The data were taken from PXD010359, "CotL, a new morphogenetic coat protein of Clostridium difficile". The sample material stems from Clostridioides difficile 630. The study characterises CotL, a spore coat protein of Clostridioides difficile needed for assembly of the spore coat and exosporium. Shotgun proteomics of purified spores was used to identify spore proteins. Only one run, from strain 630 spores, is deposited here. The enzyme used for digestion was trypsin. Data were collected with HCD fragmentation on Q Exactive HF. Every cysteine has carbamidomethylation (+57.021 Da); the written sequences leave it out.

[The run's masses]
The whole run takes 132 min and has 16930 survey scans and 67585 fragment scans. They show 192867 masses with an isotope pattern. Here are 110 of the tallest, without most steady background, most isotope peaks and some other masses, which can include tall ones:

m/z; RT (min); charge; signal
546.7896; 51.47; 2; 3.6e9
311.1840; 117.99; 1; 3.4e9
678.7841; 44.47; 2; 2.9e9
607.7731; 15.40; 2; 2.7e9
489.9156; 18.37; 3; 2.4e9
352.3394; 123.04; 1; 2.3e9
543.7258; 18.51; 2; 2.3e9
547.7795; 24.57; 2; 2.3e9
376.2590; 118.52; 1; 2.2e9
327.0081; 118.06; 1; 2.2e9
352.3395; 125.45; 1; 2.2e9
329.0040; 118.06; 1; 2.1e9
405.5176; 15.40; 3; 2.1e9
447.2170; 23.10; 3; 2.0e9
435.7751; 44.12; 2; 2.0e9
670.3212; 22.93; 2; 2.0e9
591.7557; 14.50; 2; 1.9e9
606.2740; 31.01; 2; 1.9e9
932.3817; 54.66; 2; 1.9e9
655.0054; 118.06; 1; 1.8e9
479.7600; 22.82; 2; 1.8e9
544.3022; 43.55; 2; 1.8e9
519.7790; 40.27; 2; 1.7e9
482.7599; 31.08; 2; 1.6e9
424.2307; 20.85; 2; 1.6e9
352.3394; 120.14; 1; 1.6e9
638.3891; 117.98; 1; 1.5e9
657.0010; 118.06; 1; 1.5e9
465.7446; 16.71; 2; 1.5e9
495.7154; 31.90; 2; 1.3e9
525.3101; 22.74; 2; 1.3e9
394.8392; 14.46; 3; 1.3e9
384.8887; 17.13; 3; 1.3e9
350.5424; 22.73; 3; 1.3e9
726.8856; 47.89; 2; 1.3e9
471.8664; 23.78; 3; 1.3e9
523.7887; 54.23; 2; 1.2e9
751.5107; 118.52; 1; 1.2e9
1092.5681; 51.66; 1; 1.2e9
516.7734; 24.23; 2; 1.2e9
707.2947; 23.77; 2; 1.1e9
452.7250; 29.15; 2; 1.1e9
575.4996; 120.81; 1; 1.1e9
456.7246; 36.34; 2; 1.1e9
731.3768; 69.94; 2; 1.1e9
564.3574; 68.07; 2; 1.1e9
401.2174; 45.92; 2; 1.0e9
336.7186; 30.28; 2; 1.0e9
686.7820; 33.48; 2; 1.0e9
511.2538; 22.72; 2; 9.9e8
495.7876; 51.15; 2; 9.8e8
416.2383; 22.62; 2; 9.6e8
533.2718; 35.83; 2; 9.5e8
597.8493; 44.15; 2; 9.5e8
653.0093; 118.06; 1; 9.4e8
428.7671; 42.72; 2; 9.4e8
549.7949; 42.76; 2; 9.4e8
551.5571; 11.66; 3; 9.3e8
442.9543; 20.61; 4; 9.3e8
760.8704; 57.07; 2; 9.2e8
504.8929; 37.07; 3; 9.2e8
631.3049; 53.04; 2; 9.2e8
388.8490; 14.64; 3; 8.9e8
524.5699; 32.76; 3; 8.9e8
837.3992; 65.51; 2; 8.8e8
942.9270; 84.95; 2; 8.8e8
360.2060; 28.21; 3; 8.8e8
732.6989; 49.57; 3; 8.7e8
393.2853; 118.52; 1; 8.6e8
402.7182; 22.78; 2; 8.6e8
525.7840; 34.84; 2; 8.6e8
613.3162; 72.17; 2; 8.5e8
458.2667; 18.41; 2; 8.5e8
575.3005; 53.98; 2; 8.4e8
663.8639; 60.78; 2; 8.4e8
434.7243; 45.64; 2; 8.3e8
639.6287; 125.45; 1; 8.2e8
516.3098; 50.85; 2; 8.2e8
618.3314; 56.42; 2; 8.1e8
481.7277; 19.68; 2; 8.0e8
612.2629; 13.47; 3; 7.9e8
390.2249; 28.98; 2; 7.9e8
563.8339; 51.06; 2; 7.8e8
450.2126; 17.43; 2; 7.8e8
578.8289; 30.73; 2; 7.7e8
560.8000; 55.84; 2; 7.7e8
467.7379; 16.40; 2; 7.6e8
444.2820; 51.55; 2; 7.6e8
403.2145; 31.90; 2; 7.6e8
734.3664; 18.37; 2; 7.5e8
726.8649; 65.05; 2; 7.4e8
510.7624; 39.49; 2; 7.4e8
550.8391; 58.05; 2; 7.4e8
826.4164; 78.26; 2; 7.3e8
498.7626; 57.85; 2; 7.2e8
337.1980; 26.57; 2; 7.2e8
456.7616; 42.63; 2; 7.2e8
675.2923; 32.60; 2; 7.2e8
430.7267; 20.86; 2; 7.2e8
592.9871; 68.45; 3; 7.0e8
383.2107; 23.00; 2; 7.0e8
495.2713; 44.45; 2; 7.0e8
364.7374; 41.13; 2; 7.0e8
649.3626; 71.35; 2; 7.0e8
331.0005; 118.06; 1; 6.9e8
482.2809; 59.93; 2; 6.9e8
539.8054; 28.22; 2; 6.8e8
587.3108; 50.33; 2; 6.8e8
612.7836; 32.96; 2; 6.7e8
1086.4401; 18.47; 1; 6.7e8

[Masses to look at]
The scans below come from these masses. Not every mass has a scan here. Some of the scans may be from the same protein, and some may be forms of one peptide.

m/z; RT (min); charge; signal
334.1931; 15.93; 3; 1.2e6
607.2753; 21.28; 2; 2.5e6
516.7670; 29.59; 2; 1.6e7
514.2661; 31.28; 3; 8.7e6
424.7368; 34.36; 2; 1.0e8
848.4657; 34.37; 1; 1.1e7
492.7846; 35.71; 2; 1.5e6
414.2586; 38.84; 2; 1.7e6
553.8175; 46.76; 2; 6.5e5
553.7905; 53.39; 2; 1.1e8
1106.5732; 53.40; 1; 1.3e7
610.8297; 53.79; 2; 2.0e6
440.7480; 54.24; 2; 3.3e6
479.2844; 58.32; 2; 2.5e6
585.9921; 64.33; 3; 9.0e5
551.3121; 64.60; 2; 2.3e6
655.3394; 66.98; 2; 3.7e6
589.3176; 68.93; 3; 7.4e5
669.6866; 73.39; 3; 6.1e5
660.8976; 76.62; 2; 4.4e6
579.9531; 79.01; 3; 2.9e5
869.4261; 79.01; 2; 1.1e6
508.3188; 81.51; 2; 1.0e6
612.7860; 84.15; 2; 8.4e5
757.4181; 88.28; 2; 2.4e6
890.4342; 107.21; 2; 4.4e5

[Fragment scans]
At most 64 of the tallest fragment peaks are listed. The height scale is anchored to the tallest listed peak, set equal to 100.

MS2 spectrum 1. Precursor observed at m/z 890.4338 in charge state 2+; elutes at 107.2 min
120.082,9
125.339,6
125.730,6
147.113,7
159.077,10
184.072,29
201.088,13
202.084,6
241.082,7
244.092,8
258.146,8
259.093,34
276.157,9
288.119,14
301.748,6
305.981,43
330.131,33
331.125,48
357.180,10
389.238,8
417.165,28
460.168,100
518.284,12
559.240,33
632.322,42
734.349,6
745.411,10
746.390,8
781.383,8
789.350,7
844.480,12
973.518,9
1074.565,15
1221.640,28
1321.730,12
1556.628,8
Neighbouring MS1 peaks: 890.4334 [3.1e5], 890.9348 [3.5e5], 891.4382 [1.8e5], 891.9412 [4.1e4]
Marked peaks: y1 +K 147.113; y2 +E 276.157; y3 +I 389.238; y4 +E 518.284; y5 +N 632.322; y6 +L 745.411; y7 +V 844.480; y8 +E 973.518; y9 +T 1074.565; y10 +F 1221.640; b2 +[+43.0058]-SA 202.084; b3 +E 331.125; b4 +E 460.168; b5 +V 559.240; y2-H2O 258.146; y13-NH3++ 781.383; b2-H2O 184.072; b7-H2O 789.350; internal AE 201.088; internal EE-H2O 241.082; internal NE 244.092; internal EE 259.093; internal AEE 330.131; internal LNE 357.180; imm(F) 120.082
Shortlist:
1. [+43.0058]-SAEEVFTEVLNEIEK - 0.90

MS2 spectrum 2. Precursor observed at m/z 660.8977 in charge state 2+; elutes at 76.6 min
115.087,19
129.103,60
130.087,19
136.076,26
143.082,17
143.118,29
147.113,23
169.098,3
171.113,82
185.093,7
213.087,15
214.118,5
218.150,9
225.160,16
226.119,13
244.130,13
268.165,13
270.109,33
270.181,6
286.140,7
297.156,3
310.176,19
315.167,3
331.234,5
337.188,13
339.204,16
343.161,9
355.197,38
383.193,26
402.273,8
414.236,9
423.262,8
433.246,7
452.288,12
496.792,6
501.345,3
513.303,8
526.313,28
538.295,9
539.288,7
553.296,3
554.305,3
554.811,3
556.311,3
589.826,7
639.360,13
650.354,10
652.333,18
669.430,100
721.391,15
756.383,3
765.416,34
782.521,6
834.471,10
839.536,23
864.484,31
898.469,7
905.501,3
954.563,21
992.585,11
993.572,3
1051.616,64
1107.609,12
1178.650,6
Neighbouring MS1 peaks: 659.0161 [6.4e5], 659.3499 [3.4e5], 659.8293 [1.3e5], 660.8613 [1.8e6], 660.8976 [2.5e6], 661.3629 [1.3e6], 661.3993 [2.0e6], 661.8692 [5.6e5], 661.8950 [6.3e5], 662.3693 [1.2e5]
Marked peaks: y1 +K 147.113; y2 +A 218.150; y3 +I 331.234; y4 +A 402.273; y5 +V 501.345; y7 +PA 669.430; y8 +L 782.521; y9 +G 839.536; y10 +D 954.563; y11 +P 1051.616; y11++ 526.313; b2 +VA 171.113; b3 +V 270.181; b6 +PDG 539.288; y1-H2O 129.103; y1-NH3 130.087; a2 143.118; internal PA 169.098; internal PD-CO 185.093; internal PD 213.087; internal AVP 268.165; internal PDG 270.109; internal DGL 286.140; internal GLPA 339.204; internal AVPD 383.193; internal PAVAI 452.288
Shortlist:
1. VAVPDGLPAVAIAK - 0.99

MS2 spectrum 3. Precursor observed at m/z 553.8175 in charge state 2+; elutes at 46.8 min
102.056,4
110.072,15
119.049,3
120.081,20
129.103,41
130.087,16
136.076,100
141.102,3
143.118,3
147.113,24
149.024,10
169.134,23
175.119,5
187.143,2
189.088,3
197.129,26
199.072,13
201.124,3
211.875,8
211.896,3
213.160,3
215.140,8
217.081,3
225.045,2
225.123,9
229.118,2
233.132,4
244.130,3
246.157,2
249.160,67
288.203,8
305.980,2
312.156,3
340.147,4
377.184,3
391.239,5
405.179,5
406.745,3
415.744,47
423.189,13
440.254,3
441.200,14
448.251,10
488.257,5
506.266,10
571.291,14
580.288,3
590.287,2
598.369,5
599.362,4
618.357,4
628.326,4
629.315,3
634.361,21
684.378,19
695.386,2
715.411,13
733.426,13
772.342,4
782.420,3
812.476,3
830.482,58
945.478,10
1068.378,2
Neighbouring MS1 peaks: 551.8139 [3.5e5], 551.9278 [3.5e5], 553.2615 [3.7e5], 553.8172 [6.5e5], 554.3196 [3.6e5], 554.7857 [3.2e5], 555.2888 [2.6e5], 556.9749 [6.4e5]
Marked peaks: y1 +K 147.113; y3 +MI 391.239; y4 +D 506.266; y5 +K 634.361; y6 +V 733.426; y7 +P 830.482; y7++ 415.744; y1-H2O 129.103; y1-NH3 130.087; y4-H2O 488.257; y6-H2O 715.411; y7-H2O 812.476; y7-H2O++ 406.745; a2 249.160; internal PV-CO 169.134; internal PV 197.129; internal KD 244.130; internal PVKD 440.254; internal PVKDM 571.291; internal PVKDMI 684.378; imm(Y) 136.076
Shortlist:
1. YIPVKDMIK - 0.95

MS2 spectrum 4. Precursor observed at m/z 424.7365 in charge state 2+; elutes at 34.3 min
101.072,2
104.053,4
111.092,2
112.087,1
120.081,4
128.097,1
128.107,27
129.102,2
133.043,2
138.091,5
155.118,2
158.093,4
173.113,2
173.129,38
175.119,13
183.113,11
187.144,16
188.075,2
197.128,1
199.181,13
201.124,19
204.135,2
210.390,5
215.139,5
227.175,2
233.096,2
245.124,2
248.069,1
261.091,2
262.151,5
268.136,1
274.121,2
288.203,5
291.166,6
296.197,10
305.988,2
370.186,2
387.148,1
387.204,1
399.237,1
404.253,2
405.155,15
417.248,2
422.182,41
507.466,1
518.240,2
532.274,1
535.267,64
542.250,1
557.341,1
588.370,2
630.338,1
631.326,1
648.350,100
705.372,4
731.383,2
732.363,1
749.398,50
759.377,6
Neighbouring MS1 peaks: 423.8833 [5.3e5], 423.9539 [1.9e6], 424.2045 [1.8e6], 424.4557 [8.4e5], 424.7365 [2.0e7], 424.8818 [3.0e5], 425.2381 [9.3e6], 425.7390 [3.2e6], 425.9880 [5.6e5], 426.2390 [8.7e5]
Marked peaks: y1 +R 175.119; y2 +S 262.151; y3 +C 422.182; y4 +I 535.267; y4++ 268.136; y5 +L 648.350; y6 +T 749.398; b2 +VT 201.124; y1-NH3 158.093; y2-NH3 245.124; y3-NH3 405.155; y4-NH3 518.240; y5-H2O 630.338; y5-NH3 631.326; y6-H2O 731.383; b2-H2O 183.113; b3-H2O 296.197; a2 173.129; internal TL-CO 187.144; internal TL-H2O 197.128; internal LI-CO 199.181; internal TL 215.139; internal LI 227.175; internal CS 248.069; internal IC 274.121; internal LIC 387.204; imm(R-NH3) 112.087; imm(C(cam)) 133.043
Shortlist:
1. VTLICSR - 0.99

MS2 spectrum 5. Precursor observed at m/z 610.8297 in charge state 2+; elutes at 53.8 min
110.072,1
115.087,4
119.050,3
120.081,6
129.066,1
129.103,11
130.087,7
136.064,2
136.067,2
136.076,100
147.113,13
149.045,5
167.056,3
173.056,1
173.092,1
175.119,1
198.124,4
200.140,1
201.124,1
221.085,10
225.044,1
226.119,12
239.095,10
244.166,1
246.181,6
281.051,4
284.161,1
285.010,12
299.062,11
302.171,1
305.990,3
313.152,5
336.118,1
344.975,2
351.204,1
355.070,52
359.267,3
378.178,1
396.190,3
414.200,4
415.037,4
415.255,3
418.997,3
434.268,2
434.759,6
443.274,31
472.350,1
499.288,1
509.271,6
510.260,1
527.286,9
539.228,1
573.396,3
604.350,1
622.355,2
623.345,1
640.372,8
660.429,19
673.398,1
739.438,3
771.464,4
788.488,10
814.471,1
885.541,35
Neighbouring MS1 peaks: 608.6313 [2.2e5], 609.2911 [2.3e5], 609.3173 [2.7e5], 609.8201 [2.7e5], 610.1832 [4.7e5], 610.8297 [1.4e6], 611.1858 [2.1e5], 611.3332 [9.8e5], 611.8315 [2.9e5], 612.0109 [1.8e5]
Marked peaks: y1 +K 147.113; y2 +V 246.181; y3 +I 359.267; y4 +L 472.350; y5 +T 573.396; y6 +S 660.429; y7 +Q 788.488; y8 +P 885.541; y8++ 443.274; b2 +DG 173.056; b3 +Y 336.118; y1-H2O 129.103; y1-NH3 130.087; y7-NH3 771.464; y8-H2O++ 434.268; y8-NH3++ 434.759; internal PQ-CO 198.124; internal PQ 226.119; internal STL-H2O 284.161; internal STL 302.171; internal PQS 313.152; internal PQST 414.200; internal STLI 415.255; internal PQSTL 527.286; imm(Y) 136.076
Shortlist:
1. DGYPQSTLIVK - 0.99

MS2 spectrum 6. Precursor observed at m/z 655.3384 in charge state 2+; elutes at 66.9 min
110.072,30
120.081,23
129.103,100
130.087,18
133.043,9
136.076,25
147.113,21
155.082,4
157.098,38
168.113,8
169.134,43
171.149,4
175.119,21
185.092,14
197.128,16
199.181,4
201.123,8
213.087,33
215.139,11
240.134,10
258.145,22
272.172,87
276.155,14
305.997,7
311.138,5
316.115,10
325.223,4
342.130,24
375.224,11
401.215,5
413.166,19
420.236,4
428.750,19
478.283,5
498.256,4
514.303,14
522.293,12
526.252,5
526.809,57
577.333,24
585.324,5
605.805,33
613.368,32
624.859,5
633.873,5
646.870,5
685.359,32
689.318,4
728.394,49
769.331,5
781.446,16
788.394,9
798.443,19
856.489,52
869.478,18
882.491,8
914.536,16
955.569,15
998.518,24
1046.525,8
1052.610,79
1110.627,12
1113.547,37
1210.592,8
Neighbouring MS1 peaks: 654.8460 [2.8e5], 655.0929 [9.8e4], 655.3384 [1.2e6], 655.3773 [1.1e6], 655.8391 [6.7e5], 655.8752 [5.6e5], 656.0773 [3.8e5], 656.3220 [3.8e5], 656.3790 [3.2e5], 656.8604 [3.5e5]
Marked peaks: y1 +K 147.113; y2 +E 276.155; y3 +V 375.224; y4 +F 522.293; y5 +Y 685.359; y6 +I 798.443; y7 +A 869.478; y8 +E 998.518; y9 +D 1113.547; y10 +P 1210.592; y10++ 605.805; b2 +VP 197.128; y1-H2O 129.103; y1-NH3 130.087; y2-H2O 258.145; a2 169.134; internal DEA 316.115; internal PDE 342.130; internal PDEA 413.166; internal PDEAI 526.252; internal PDEAIY 689.318; imm(F) 120.081; imm(Y) 136.076
Shortlist:
1. VPDEAIYFVEK - 0.99

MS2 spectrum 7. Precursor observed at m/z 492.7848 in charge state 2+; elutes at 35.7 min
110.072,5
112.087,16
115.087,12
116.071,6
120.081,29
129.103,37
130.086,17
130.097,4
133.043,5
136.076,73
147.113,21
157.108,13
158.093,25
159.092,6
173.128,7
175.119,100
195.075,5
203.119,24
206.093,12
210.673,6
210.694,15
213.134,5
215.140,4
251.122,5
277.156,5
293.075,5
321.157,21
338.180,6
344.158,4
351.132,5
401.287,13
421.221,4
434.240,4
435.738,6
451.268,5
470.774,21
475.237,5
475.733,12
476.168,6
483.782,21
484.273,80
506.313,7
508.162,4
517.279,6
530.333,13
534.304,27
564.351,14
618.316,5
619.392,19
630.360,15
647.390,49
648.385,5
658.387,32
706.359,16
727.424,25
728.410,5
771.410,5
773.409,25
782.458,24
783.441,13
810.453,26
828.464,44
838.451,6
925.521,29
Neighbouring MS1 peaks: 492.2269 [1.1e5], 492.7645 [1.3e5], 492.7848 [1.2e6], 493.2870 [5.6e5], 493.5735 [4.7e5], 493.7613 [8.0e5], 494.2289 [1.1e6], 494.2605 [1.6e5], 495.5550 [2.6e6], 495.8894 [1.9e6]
Marked peaks: y1 +R 175.119; y2 +Y 338.180; y3 +L 451.268; y4 +L 564.351; y5 +Y 727.424; y6 +T 828.464; b3 +RTY 421.221; b4 +L 534.304; b5 +L 647.390; b6 +Y 810.453; y1-H2O 157.108; y1-NH3 158.093; y2-NH3 321.157; y3-NH3 434.240; b4-NH3 517.279; b5-NH3 630.360; a4 506.313; a5 619.392; a6 782.458; p-H2O++ 483.782; p-NH3++ 484.273; internal YL 277.156; imm(R-NH3) 112.087; imm(Y) 136.076
Shortlist:
1. RTYLLYR - 0.99

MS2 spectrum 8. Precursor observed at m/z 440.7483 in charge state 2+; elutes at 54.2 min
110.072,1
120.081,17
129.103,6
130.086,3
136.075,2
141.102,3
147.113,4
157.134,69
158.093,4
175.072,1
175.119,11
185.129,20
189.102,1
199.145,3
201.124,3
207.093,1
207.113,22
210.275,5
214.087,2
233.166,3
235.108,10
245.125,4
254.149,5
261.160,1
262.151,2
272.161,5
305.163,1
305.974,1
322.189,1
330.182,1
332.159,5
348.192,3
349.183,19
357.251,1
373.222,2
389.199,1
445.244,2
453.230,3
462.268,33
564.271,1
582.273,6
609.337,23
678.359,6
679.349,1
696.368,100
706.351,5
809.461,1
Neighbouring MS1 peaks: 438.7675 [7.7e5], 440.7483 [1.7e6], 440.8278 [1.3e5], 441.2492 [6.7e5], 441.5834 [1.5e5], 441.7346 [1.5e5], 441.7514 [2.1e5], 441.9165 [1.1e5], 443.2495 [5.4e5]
Marked peaks: y1 +R 175.119; y2 +S 262.151; y3 +S 349.183; y4 +L 462.268; y5 +F 609.337; y6 +S 696.368; b2 +AL 185.129; b3 +S 272.161; y1-NH3 158.093; y2-NH3 245.125; y3-NH3 332.159; y4-NH3 445.244; y6-H2O 678.359; b3-H2O 254.149; a2 157.134; internal SS 175.072; internal LS 201.124; internal SF-CO 207.113; internal FL-CO 233.166; internal SF 235.108; internal FL 261.160; internal LSF-H2O 330.182; internal LSF 348.192; imm(F) 120.081
Shortlist:
1. ALSFLSSR - 0.99

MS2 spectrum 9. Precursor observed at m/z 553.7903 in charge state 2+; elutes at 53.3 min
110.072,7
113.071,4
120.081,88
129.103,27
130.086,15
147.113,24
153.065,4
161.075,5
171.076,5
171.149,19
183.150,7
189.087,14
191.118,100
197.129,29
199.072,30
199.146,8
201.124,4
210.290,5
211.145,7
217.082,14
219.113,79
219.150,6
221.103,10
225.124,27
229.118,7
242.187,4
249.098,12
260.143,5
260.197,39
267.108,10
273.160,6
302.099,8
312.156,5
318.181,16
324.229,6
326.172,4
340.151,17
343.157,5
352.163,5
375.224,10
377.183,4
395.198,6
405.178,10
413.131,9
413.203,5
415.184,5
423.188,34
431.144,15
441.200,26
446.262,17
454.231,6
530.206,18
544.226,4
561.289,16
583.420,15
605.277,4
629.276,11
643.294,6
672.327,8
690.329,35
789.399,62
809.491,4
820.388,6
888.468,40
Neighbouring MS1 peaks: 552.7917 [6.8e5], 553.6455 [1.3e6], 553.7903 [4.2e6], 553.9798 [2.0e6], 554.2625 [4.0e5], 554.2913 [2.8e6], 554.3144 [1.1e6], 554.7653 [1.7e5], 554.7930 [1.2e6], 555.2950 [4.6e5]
Marked peaks: y1 +K 147.113; y2 +I 260.197; y3 +D 375.224; y4 +A 446.262; y5 +D 561.289; y6 +E 690.329; y7 +V 789.399; y8 +V 888.468; b2 +AF 219.113; b3 +V 318.181; y1-H2O 129.103; y1-NH3 130.086; y2-H2O 242.187; a2 191.118; internal VV-CO 171.149; internal VV 199.146; internal VE-CO 201.124; internal VE 229.118; internal DAD 302.099; internal VEDA 415.184; internal EDAD 431.144; imm(F) 120.081
Shortlist:
1. AFVVEDADIK - 0.99

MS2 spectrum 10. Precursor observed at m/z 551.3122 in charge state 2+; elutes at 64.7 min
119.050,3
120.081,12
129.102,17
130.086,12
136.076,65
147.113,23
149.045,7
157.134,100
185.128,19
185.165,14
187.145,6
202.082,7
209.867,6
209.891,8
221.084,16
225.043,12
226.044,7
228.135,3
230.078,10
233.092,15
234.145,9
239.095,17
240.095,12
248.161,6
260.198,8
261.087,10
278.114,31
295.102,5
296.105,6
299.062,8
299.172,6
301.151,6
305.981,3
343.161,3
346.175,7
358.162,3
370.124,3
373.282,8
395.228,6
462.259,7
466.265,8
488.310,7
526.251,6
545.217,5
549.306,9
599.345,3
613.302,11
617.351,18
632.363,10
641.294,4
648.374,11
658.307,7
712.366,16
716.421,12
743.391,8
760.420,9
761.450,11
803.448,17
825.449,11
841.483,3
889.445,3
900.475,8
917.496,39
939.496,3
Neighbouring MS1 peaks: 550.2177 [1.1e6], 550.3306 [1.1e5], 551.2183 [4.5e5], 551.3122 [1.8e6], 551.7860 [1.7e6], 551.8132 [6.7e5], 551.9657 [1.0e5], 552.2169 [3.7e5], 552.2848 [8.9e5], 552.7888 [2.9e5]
Marked peaks: y1 +K 147.113; y2 +I 260.198; y3 +L 373.282; y4 +D 488.310; y5 +E 617.351; y6 +V 716.421; y7 +S 803.448; y8 +N 917.496; b2 +AI 185.128; b3 +N 299.172; y1-H2O 129.102; y1-NH3 130.086; y5-H2O 599.345; y8-NH3 900.475; a2 157.134; internal NSV 301.151; internal EDL 358.162
Shortlist:
1. AINSVEDLIK - 0.99
Probably co-isolated: YNIVM[+15.9949]AFTK, charge 2, m/z 551.78; its peaks: y2 248.161; b2 278.114; y3 395.228; y4 466.265; y5 613.302; y8 939.496

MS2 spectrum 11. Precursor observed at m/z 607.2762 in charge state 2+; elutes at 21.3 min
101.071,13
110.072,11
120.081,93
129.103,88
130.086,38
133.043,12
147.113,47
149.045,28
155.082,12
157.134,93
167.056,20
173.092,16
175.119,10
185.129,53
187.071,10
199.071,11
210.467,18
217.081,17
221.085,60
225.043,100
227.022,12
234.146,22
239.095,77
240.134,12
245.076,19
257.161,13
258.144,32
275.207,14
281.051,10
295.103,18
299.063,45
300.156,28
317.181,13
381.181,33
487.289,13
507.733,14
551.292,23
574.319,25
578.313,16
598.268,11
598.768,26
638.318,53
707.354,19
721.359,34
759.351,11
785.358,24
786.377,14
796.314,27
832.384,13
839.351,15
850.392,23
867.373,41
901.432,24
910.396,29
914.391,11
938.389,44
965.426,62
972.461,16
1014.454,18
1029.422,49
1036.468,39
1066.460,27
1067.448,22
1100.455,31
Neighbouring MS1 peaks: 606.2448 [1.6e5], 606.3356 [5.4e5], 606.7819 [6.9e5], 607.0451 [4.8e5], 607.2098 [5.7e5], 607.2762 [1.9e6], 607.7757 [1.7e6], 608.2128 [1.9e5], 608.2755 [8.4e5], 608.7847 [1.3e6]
Marked peaks: y1 +K 147.113; y2 +S 234.146; y3 +M[+15.9949] 381.181; y5 +GI 551.292; y6 +S 638.318; y7 +M[+15.9949] 785.358; y8 +E 914.391; y9 +D 1029.422; y10 +A 1100.455; b2 +IA 185.129; b3 +D 300.156; b10 1067.448; y1-H2O 129.103; y1-NH3 130.086; y3-CH4SO 317.181; y5-CH4SO 487.289; y6-CH4SO 574.319; y7-CH4SO 721.359; y9-CH4SO 965.426; y10-CH4SO 1036.468; a2 157.134; p-H2O++ 598.268; p-NH3++ 598.768; internal SGI-H2O 240.134; internal SGI 258.144
Shortlist:
1. IADEM[+15.9949]SGIM[+15.9949]SK - 0.99

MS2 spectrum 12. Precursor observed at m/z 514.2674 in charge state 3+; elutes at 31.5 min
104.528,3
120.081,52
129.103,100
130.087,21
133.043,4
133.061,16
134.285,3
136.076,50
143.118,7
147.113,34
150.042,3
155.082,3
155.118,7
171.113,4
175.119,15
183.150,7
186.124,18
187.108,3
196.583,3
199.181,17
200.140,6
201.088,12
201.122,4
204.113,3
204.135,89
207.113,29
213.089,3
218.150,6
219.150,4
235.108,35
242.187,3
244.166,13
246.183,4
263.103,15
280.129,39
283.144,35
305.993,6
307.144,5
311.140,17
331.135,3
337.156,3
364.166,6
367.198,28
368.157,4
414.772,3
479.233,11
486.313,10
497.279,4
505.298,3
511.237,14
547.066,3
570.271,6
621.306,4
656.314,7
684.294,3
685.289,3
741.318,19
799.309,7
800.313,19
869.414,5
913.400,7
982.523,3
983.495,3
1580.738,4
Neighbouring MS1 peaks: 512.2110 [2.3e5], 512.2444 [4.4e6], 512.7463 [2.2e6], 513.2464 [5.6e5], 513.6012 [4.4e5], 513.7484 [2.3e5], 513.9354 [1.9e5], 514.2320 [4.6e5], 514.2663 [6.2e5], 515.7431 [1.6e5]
Marked peaks: y1 +K 147.113; y2 +C 307.144; y3 +G 364.166; y4 +F 511.237; y6 +TE 741.318; y7 +K 869.414; y11++ 656.314; y1-H2O 129.103; y1-NH3 130.087; imm(F) 120.081; imm(C(cam)) 133.043
Shortlist:
1. KVAEEIKTEFGCK as its M+2 isotope - 0.99

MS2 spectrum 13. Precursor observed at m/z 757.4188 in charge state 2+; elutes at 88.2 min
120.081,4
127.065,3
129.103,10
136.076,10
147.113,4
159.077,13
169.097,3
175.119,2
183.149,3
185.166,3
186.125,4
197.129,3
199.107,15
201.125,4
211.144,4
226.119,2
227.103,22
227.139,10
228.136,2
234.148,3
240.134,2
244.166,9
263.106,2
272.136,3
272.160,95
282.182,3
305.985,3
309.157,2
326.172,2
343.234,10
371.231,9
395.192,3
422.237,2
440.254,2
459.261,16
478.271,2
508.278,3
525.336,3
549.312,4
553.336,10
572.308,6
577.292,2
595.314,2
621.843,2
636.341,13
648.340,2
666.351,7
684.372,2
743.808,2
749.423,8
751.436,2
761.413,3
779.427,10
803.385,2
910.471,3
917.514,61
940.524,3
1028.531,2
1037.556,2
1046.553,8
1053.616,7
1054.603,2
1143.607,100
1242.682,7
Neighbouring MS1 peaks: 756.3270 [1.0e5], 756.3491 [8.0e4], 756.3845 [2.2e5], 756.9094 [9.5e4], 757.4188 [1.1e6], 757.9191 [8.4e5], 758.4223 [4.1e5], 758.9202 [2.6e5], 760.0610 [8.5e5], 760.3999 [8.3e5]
Marked peaks: y1 +K 147.113; y2 +S 234.148; y4 +LM 478.271; y5 +A 549.312; y6 +S 636.341; y7 +L 749.423; y9 +PA 917.514; y9++ 459.261; y10 +E 1046.553; y11 +P 1143.607; y11++ 572.308; y12 +V 1242.682; y12++ 621.843; b2 +TG 159.077; b3 +I 272.160; b4 +V 371.231; y1-H2O 129.103; a3 244.166; a4 343.234; internal PA 169.097; internal VP 197.129; internal PE-CO 199.107; internal LS 201.125; internal PE 227.103; internal PAL 282.182; internal VPE 326.172; internal PEPA 395.192; internal PALSA 440.254; internal PEPAL 508.278; internal PALSAL 553.336; internal PEPALS 595.314
Shortlist:
1. TGIVPEPALSALMSK - 0.99

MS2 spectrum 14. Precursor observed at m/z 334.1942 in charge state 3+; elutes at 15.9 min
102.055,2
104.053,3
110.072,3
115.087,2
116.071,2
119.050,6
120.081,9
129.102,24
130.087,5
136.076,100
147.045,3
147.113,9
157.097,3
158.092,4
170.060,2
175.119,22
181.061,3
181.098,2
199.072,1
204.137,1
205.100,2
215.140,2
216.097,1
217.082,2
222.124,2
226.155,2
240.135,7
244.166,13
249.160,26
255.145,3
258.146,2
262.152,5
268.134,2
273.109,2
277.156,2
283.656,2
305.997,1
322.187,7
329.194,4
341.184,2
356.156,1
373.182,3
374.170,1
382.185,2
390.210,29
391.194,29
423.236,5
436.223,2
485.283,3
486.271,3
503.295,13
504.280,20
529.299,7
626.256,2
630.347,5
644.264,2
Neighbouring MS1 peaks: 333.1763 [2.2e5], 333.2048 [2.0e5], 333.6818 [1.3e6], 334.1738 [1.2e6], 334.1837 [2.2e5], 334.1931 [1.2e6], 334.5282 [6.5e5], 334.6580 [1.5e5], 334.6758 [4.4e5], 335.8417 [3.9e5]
Marked peaks: y1 +K 147.113; y2 +P 244.166; y5 +PST 529.299; y6 +T 630.347; y1-H2O 129.102; y1-NH3 130.087; y2-H2O 226.155; a2 215.140; imm(E) 102.055
Shortlist:
1. IEKTPSTPK - 0.90

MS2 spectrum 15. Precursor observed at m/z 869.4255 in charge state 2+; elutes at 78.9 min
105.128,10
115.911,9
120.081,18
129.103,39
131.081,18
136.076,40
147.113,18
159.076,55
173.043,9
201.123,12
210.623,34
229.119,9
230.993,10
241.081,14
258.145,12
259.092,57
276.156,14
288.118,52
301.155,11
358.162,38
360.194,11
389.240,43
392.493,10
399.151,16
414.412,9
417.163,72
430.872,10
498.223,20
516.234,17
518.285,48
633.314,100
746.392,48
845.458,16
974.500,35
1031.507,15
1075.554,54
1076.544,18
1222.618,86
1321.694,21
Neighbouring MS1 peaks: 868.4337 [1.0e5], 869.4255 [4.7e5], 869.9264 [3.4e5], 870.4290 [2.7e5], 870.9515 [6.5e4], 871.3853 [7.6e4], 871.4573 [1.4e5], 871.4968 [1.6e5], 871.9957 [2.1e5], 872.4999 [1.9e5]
Compared with scan 1, the neutral mass is about 42.02 Da lighter. The peaks in common include that scan's y1, y2, y3 and y4.
Marked peaks: y1 +K 147.113; y2 +E 276.156; y3 +I 389.240; y4 +E 518.285; y5 +N[+0.9840] 633.314; y6 +L 746.392; y7 +V 845.458; y8 +E 974.500; y9 +T 1075.554; y10 +F 1222.618; y11 +V 1321.694; b2 +SA 159.076; b3 +E 288.118; b4 +E 417.163; b5 +V 516.234; y1-H2O 129.103; y2-H2O 258.145; b4-H2O 399.151; b5-H2O 498.223; a2 131.081; internal EV-CO 201.123; internal EV 229.119; internal EE-H2O 241.081; internal EE 259.092; internal EEV 358.162; imm(F) 120.081
Shortlist:
1. SAEEVFTEVLN[+0.9840]EIEK - 0.99

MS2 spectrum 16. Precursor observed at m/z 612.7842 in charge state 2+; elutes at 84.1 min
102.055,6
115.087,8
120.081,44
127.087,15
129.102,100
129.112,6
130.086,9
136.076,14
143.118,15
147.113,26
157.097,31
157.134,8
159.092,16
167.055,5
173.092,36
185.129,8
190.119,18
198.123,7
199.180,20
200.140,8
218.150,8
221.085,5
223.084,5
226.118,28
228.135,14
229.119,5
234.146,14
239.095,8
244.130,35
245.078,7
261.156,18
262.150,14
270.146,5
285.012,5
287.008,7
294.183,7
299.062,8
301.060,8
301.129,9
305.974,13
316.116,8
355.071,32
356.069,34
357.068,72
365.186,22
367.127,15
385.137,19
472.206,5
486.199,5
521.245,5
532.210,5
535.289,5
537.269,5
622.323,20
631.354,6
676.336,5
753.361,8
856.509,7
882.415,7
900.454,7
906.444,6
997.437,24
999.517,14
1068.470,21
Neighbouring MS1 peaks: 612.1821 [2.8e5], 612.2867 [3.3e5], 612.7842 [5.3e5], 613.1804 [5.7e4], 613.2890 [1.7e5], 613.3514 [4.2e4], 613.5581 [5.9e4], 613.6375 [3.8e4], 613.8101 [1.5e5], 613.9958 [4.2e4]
Marked peaks: y1 +K 147.113; y2 +S 234.146; y3 +M 365.186; y5 +GI 535.289; y6 +S 622.323; y7 +M 753.361; y8 +E 882.415; y9 +D 997.437; y10 +A 1068.470; b1 +[+43.0058]-I 157.097; b2 +A 228.135; b4 +DE 472.206; y1-NH3 130.086; a1 129.102; a2 200.140; internal ADE 316.116; imm(E) 102.055
Shortlist:
1. [+43.0058]-IADEMSGIMSK - 0.85

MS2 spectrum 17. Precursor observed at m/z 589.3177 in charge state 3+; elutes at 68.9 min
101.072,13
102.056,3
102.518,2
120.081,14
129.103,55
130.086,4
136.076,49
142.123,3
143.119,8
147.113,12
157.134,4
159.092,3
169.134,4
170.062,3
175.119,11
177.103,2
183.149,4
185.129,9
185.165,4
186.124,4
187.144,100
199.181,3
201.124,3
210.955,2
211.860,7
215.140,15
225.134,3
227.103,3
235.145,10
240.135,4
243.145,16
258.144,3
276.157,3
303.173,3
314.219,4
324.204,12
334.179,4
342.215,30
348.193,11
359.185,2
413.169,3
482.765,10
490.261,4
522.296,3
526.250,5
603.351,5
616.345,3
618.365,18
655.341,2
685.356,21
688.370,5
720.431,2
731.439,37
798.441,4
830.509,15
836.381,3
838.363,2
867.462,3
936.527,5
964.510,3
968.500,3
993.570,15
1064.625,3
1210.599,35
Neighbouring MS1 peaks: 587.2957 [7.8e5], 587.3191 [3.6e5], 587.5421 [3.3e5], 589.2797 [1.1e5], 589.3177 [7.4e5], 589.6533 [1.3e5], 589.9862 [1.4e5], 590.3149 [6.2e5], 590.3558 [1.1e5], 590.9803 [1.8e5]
Relative to scan 6, this peptide measures about 456.27 Da heavier. Shared peaks include that scan's y1, y2, y4, y5, y6 and y10.
Marked peaks: y1 +K 147.113; y2 +E 276.157; y4 +FV 522.296; y5 +Y 685.356; y6 +I 798.441; y10 1210.599; y11++ +V 655.341; b2 +TL 215.140; b10 968.500; y1-H2O 129.103; y1-NH3 130.086; y2-H2O 258.144; y5-H2O++ 334.179; a2 187.144; internal AI-CO 157.134; internal AI 185.129; internal GK 186.124; internal GGK 243.145; internal GGKV 342.215; internal AIY 348.193; internal PDEA 413.169; internal PDEAI 526.250; imm(E) 102.056; imm(F) 120.081; imm(Y) 136.076
Shortlist:
1. TLGGKVPDEAIYFVEK - 0.95

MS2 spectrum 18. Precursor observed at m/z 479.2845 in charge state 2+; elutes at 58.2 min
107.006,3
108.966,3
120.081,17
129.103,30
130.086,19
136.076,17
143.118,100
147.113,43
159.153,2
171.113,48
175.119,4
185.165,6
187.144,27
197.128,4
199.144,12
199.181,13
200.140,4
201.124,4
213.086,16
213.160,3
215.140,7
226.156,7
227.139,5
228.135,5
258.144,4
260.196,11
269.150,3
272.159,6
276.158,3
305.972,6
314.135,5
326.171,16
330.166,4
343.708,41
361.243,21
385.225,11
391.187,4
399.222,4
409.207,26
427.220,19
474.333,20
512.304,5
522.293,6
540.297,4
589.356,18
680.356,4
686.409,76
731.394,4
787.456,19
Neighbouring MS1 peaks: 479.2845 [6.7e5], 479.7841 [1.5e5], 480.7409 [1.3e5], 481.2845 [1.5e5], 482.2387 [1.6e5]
Marked peaks: y1 +K 147.113; y2 +I 260.196; y3 +T 361.243; y4 +I 474.333; y5 +D 589.356; y6 +P 686.409; y6++ 343.708; y7 +T 787.456; b2 +GL 171.113; b3 +T 272.159; y1-H2O 129.103; y1-NH3 130.086; y7-H2O++ 385.225; b7-H2O 680.356; a2 143.118; internal LT-CO 187.144; internal LT-H2O 197.128; internal PD 213.086; internal LT 215.140; internal TPD 314.135; internal PDI 326.171; internal DIT 330.166; internal LTPD 427.220
Shortlist:
1. GLTPDITIK - 0.99

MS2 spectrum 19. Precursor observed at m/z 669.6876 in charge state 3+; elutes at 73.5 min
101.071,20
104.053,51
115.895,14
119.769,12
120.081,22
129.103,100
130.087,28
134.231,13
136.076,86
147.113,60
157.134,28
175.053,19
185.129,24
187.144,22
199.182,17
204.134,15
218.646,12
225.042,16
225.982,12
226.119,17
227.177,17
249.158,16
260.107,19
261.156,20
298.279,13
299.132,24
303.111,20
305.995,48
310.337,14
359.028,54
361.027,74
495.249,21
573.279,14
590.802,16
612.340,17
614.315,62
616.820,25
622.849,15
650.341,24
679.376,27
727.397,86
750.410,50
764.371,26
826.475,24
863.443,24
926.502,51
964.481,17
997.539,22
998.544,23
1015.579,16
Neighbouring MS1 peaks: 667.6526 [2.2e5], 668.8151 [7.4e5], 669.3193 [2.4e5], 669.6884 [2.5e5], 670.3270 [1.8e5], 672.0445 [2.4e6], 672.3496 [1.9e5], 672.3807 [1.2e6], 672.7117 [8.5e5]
Marked peaks: y1 +K 147.113; y2 +N 261.156; y4 +AY 495.249; y6 +AI 679.376; y7 +A 750.410; b6 614.315; b7 +I 727.397; b8 +V 826.475; y1-H2O 129.103; y1-NH3 130.087; b2-H2O 226.119; internal PSN 299.132; imm(M) 104.053; imm(Y) 136.076
Shortlist:
1. KDADIAIVPSNMAAIAYNK as its M+2 isotope - 0.90

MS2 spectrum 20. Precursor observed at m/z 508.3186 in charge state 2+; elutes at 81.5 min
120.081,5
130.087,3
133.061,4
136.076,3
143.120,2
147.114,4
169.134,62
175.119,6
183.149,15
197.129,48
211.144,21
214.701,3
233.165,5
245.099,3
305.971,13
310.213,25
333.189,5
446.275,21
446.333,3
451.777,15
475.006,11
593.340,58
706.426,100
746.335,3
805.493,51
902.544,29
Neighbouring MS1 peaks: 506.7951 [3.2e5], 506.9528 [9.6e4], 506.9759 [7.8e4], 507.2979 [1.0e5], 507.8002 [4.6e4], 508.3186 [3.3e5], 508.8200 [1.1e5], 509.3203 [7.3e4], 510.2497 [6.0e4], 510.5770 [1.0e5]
Marked peaks: y1 +R 175.119; y3 +SA 333.189; y4 +L 446.275; y5 +F 593.340; y6 +I 706.426; y7 +V 805.493; y8 +P 902.544; y8++ 451.777; b2 +IP 211.144; b3 +V 310.213; a2 183.149; internal PV-CO 169.134; internal PV 197.129; imm(F) 120.081
Shortlist:
1. IPVIFLSAR - 0.99

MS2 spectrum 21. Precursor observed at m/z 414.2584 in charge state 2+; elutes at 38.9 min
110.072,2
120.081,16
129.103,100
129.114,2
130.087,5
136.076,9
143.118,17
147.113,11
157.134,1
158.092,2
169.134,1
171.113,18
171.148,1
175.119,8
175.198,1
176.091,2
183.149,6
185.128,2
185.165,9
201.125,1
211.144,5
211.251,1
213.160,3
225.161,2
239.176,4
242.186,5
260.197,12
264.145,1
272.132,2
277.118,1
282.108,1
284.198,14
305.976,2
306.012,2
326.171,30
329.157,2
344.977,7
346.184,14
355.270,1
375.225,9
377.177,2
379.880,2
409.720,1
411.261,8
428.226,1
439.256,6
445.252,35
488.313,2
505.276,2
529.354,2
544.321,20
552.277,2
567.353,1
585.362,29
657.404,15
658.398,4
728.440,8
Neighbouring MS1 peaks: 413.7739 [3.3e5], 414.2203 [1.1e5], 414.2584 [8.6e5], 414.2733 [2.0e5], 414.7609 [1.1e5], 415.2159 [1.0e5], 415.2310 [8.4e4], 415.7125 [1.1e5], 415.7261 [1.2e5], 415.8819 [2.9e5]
Marked peaks: y1 +R 175.119; y4 +GGG 346.184; y5 +V 445.252; y6 +V 544.321; y7 +L 657.404; y8 +A 728.440; b2 +VA 171.113; b3 +L 284.198; y1-NH3 158.092; y3-NH3 272.132; y4-NH3 329.157; y5-NH3 428.226; a2 143.118; imm(R) 129.114
Shortlist:
1. VALVVGGGR - 0.99

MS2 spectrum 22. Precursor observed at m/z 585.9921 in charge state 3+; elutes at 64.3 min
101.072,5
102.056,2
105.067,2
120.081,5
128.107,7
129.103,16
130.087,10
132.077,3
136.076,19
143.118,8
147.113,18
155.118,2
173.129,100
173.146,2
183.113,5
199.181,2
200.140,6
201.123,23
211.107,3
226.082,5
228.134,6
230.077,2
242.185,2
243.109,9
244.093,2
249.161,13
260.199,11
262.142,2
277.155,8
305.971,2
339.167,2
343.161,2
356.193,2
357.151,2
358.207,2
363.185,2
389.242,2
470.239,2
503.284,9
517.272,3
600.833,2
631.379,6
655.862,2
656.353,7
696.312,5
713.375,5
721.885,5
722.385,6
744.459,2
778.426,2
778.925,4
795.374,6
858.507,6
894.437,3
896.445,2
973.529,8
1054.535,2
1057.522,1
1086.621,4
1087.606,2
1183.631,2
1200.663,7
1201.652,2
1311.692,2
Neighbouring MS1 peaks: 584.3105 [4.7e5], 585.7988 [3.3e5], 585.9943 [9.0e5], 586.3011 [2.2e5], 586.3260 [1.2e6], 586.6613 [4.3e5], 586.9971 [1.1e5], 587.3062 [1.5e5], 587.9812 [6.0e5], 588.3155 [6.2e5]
Marked peaks: y1 +K 147.113; y2 +I 260.199; y3 +E 389.242; y4 +N 503.284; y5 +K 631.379; y6 +I 744.459; y7 +N 858.507; y8 +D 973.529; y9 +L 1086.621; y10 +N 1200.663; y10++ 600.833; y12++ +NQ 721.885; y13++ +L 778.426; b2 +SI 201.123; y1-H2O 129.103; y1-NH3 130.087; y2-H2O 242.185; y10-NH3 1183.631; y11-NH3 1311.692; y11-H2O++ 655.862; y11-NH3++ 656.353; y12-NH3++ 713.375; b2-H2O 183.113; a2 173.129; internal LN-CO 200.140; internal NE-H2O 226.082; internal LN 228.134; internal DN 230.077; internal NQ 243.109; internal NE 244.093; internal NLD 343.161; internal LNQ 356.193; internal NQN 357.151; internal LNQN 470.239; imm(Q) 101.072; imm(E) 102.056; y12++ isotope 722.385
Shortlist:
1. SILNQNLDNIKNEIK - 0.99

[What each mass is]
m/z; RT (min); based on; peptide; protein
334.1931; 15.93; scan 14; IEKTPSTPK; Stage 0 sporulation protein A homolog (Q189L4)
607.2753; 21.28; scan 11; IADEM[+15.9949]SGIM[+15.9949]SK; dapG
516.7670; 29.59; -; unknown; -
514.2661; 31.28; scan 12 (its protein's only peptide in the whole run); KVAEEIKTEFGCK as its M+2 isotope; srlD (rests on one peptide)
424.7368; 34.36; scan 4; VTLICSR; dapG
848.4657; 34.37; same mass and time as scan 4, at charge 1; VTLICSR; dapG
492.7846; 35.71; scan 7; RTYLLYR; Conjugative transposon protein Tn1549-like, CTn5-Orf27 (Q187H8)
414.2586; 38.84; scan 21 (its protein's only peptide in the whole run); VALVVGGGR; srlD (rests on one peptide)
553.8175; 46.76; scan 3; YIPVKDMIK; ABC-type transport system,nitrate/sulfonate/taurine extracellular solute-binding protein (Q18AJ9)
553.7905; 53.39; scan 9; AFVVEDADIK; dapG
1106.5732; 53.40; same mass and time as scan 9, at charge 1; AFVVEDADIK; dapG
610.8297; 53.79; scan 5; DGYPQSTLIVK; ABC-type transport system,nitrate/sulfonate/taurine extracellular solute-binding protein (Q18AJ9)
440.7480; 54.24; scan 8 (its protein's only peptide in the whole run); ALSFLSSR; Membrane protein (Q18A26) (rests on one peptide)
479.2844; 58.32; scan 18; GLTPDITIK; ABC-type transport system,nitrate/sulfonate/taurine extracellular solute-binding protein (Q18AJ9)
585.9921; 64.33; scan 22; SILNQNLDNIKNEIK; Conjugative transposon protein Tn1549-like, CTn5-Orf27 (Q187H8)
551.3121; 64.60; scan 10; AINSVEDLIK; Conjugative transposon protein Tn1549-like, CTn5-Orf27 (Q187H8)
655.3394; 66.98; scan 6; VPDEAIYFVEK; ABC-type transport system,nitrate/sulfonate/taurine extracellular solute-binding protein (Q18AJ9)
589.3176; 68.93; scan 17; TLGGKVPDEAIYFVEK; ABC-type transport system,nitrate/sulfonate/taurine extracellular solute-binding protein (Q18AJ9)
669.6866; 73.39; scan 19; KDADIAIVPSNMAAIAYNK as its M+2 isotope; ABC-type transport system,nitrate/sulfonate/taurine extracellular solute-binding protein (Q18AJ9)
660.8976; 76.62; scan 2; VAVPDGLPAVAIAK; ABC-type transport system,nitrate/sulfonate/taurine extracellular solute-binding protein (Q18AJ9)
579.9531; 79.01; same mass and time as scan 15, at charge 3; SAEEVFTEVLN[+0.9840]EIEK; dapG
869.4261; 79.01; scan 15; SAEEVFTEVLN[+0.9840]EIEK; dapG
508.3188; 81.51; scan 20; IPVIFLSAR; Stage 0 sporulation protein A homolog (Q189L4)
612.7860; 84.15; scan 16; [+43.0058]-IADEMSGIMSK; dapG
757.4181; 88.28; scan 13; TGIVPEPALSALMSK; ABC-type transport system,nitrate/sulfonate/taurine extracellular solute-binding protein (Q18AJ9)
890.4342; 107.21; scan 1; [+43.0058]-SAEEVFTEVLNEIEK; dapG

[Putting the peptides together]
- Scans 1, 4, 9, 11, 15 and 16: 4 peptides of Aspartokinase (dapG, Q18BI5). These scans cover residues 284-298, 314-323 and 345-362 of its 407 residues.
- Scans 2, 3, 5, 6, 13, 17, 18 and 19: 8 peptides of ABC-type transport system,nitrate/sulfonate/taurine extracellular solute-binding protein (CD630_09990, Q18AJ9). These scans cover residues 41-54, 86-104, 144-152, 187-201, 223-233, 292-300 and 316-331 of its 331 residues.
- Scans 7, 10 and 22: 3 peptides of Conjugative transposon protein Tn1549-like, CTn5-Orf27 (CD630_18680, Q187H8). These scans cover residues 86-92, 192-201 and 210-224 of its 268 residues.
- Scans 12 and 21: 2 peptides of Sorbitol 6-phosphate 2-dehydrogenase (Glucitol) (srlD, Q189W7). These scans cover residues 4-12 and 41-53 of its 257 residues.
- Scans 14 and 20: 2 peptides of Stage 0 sporulation protein A homolog (CD630_06680, Q189L4). These scans cover residues 81-89 and 214-222 of its 237 residues.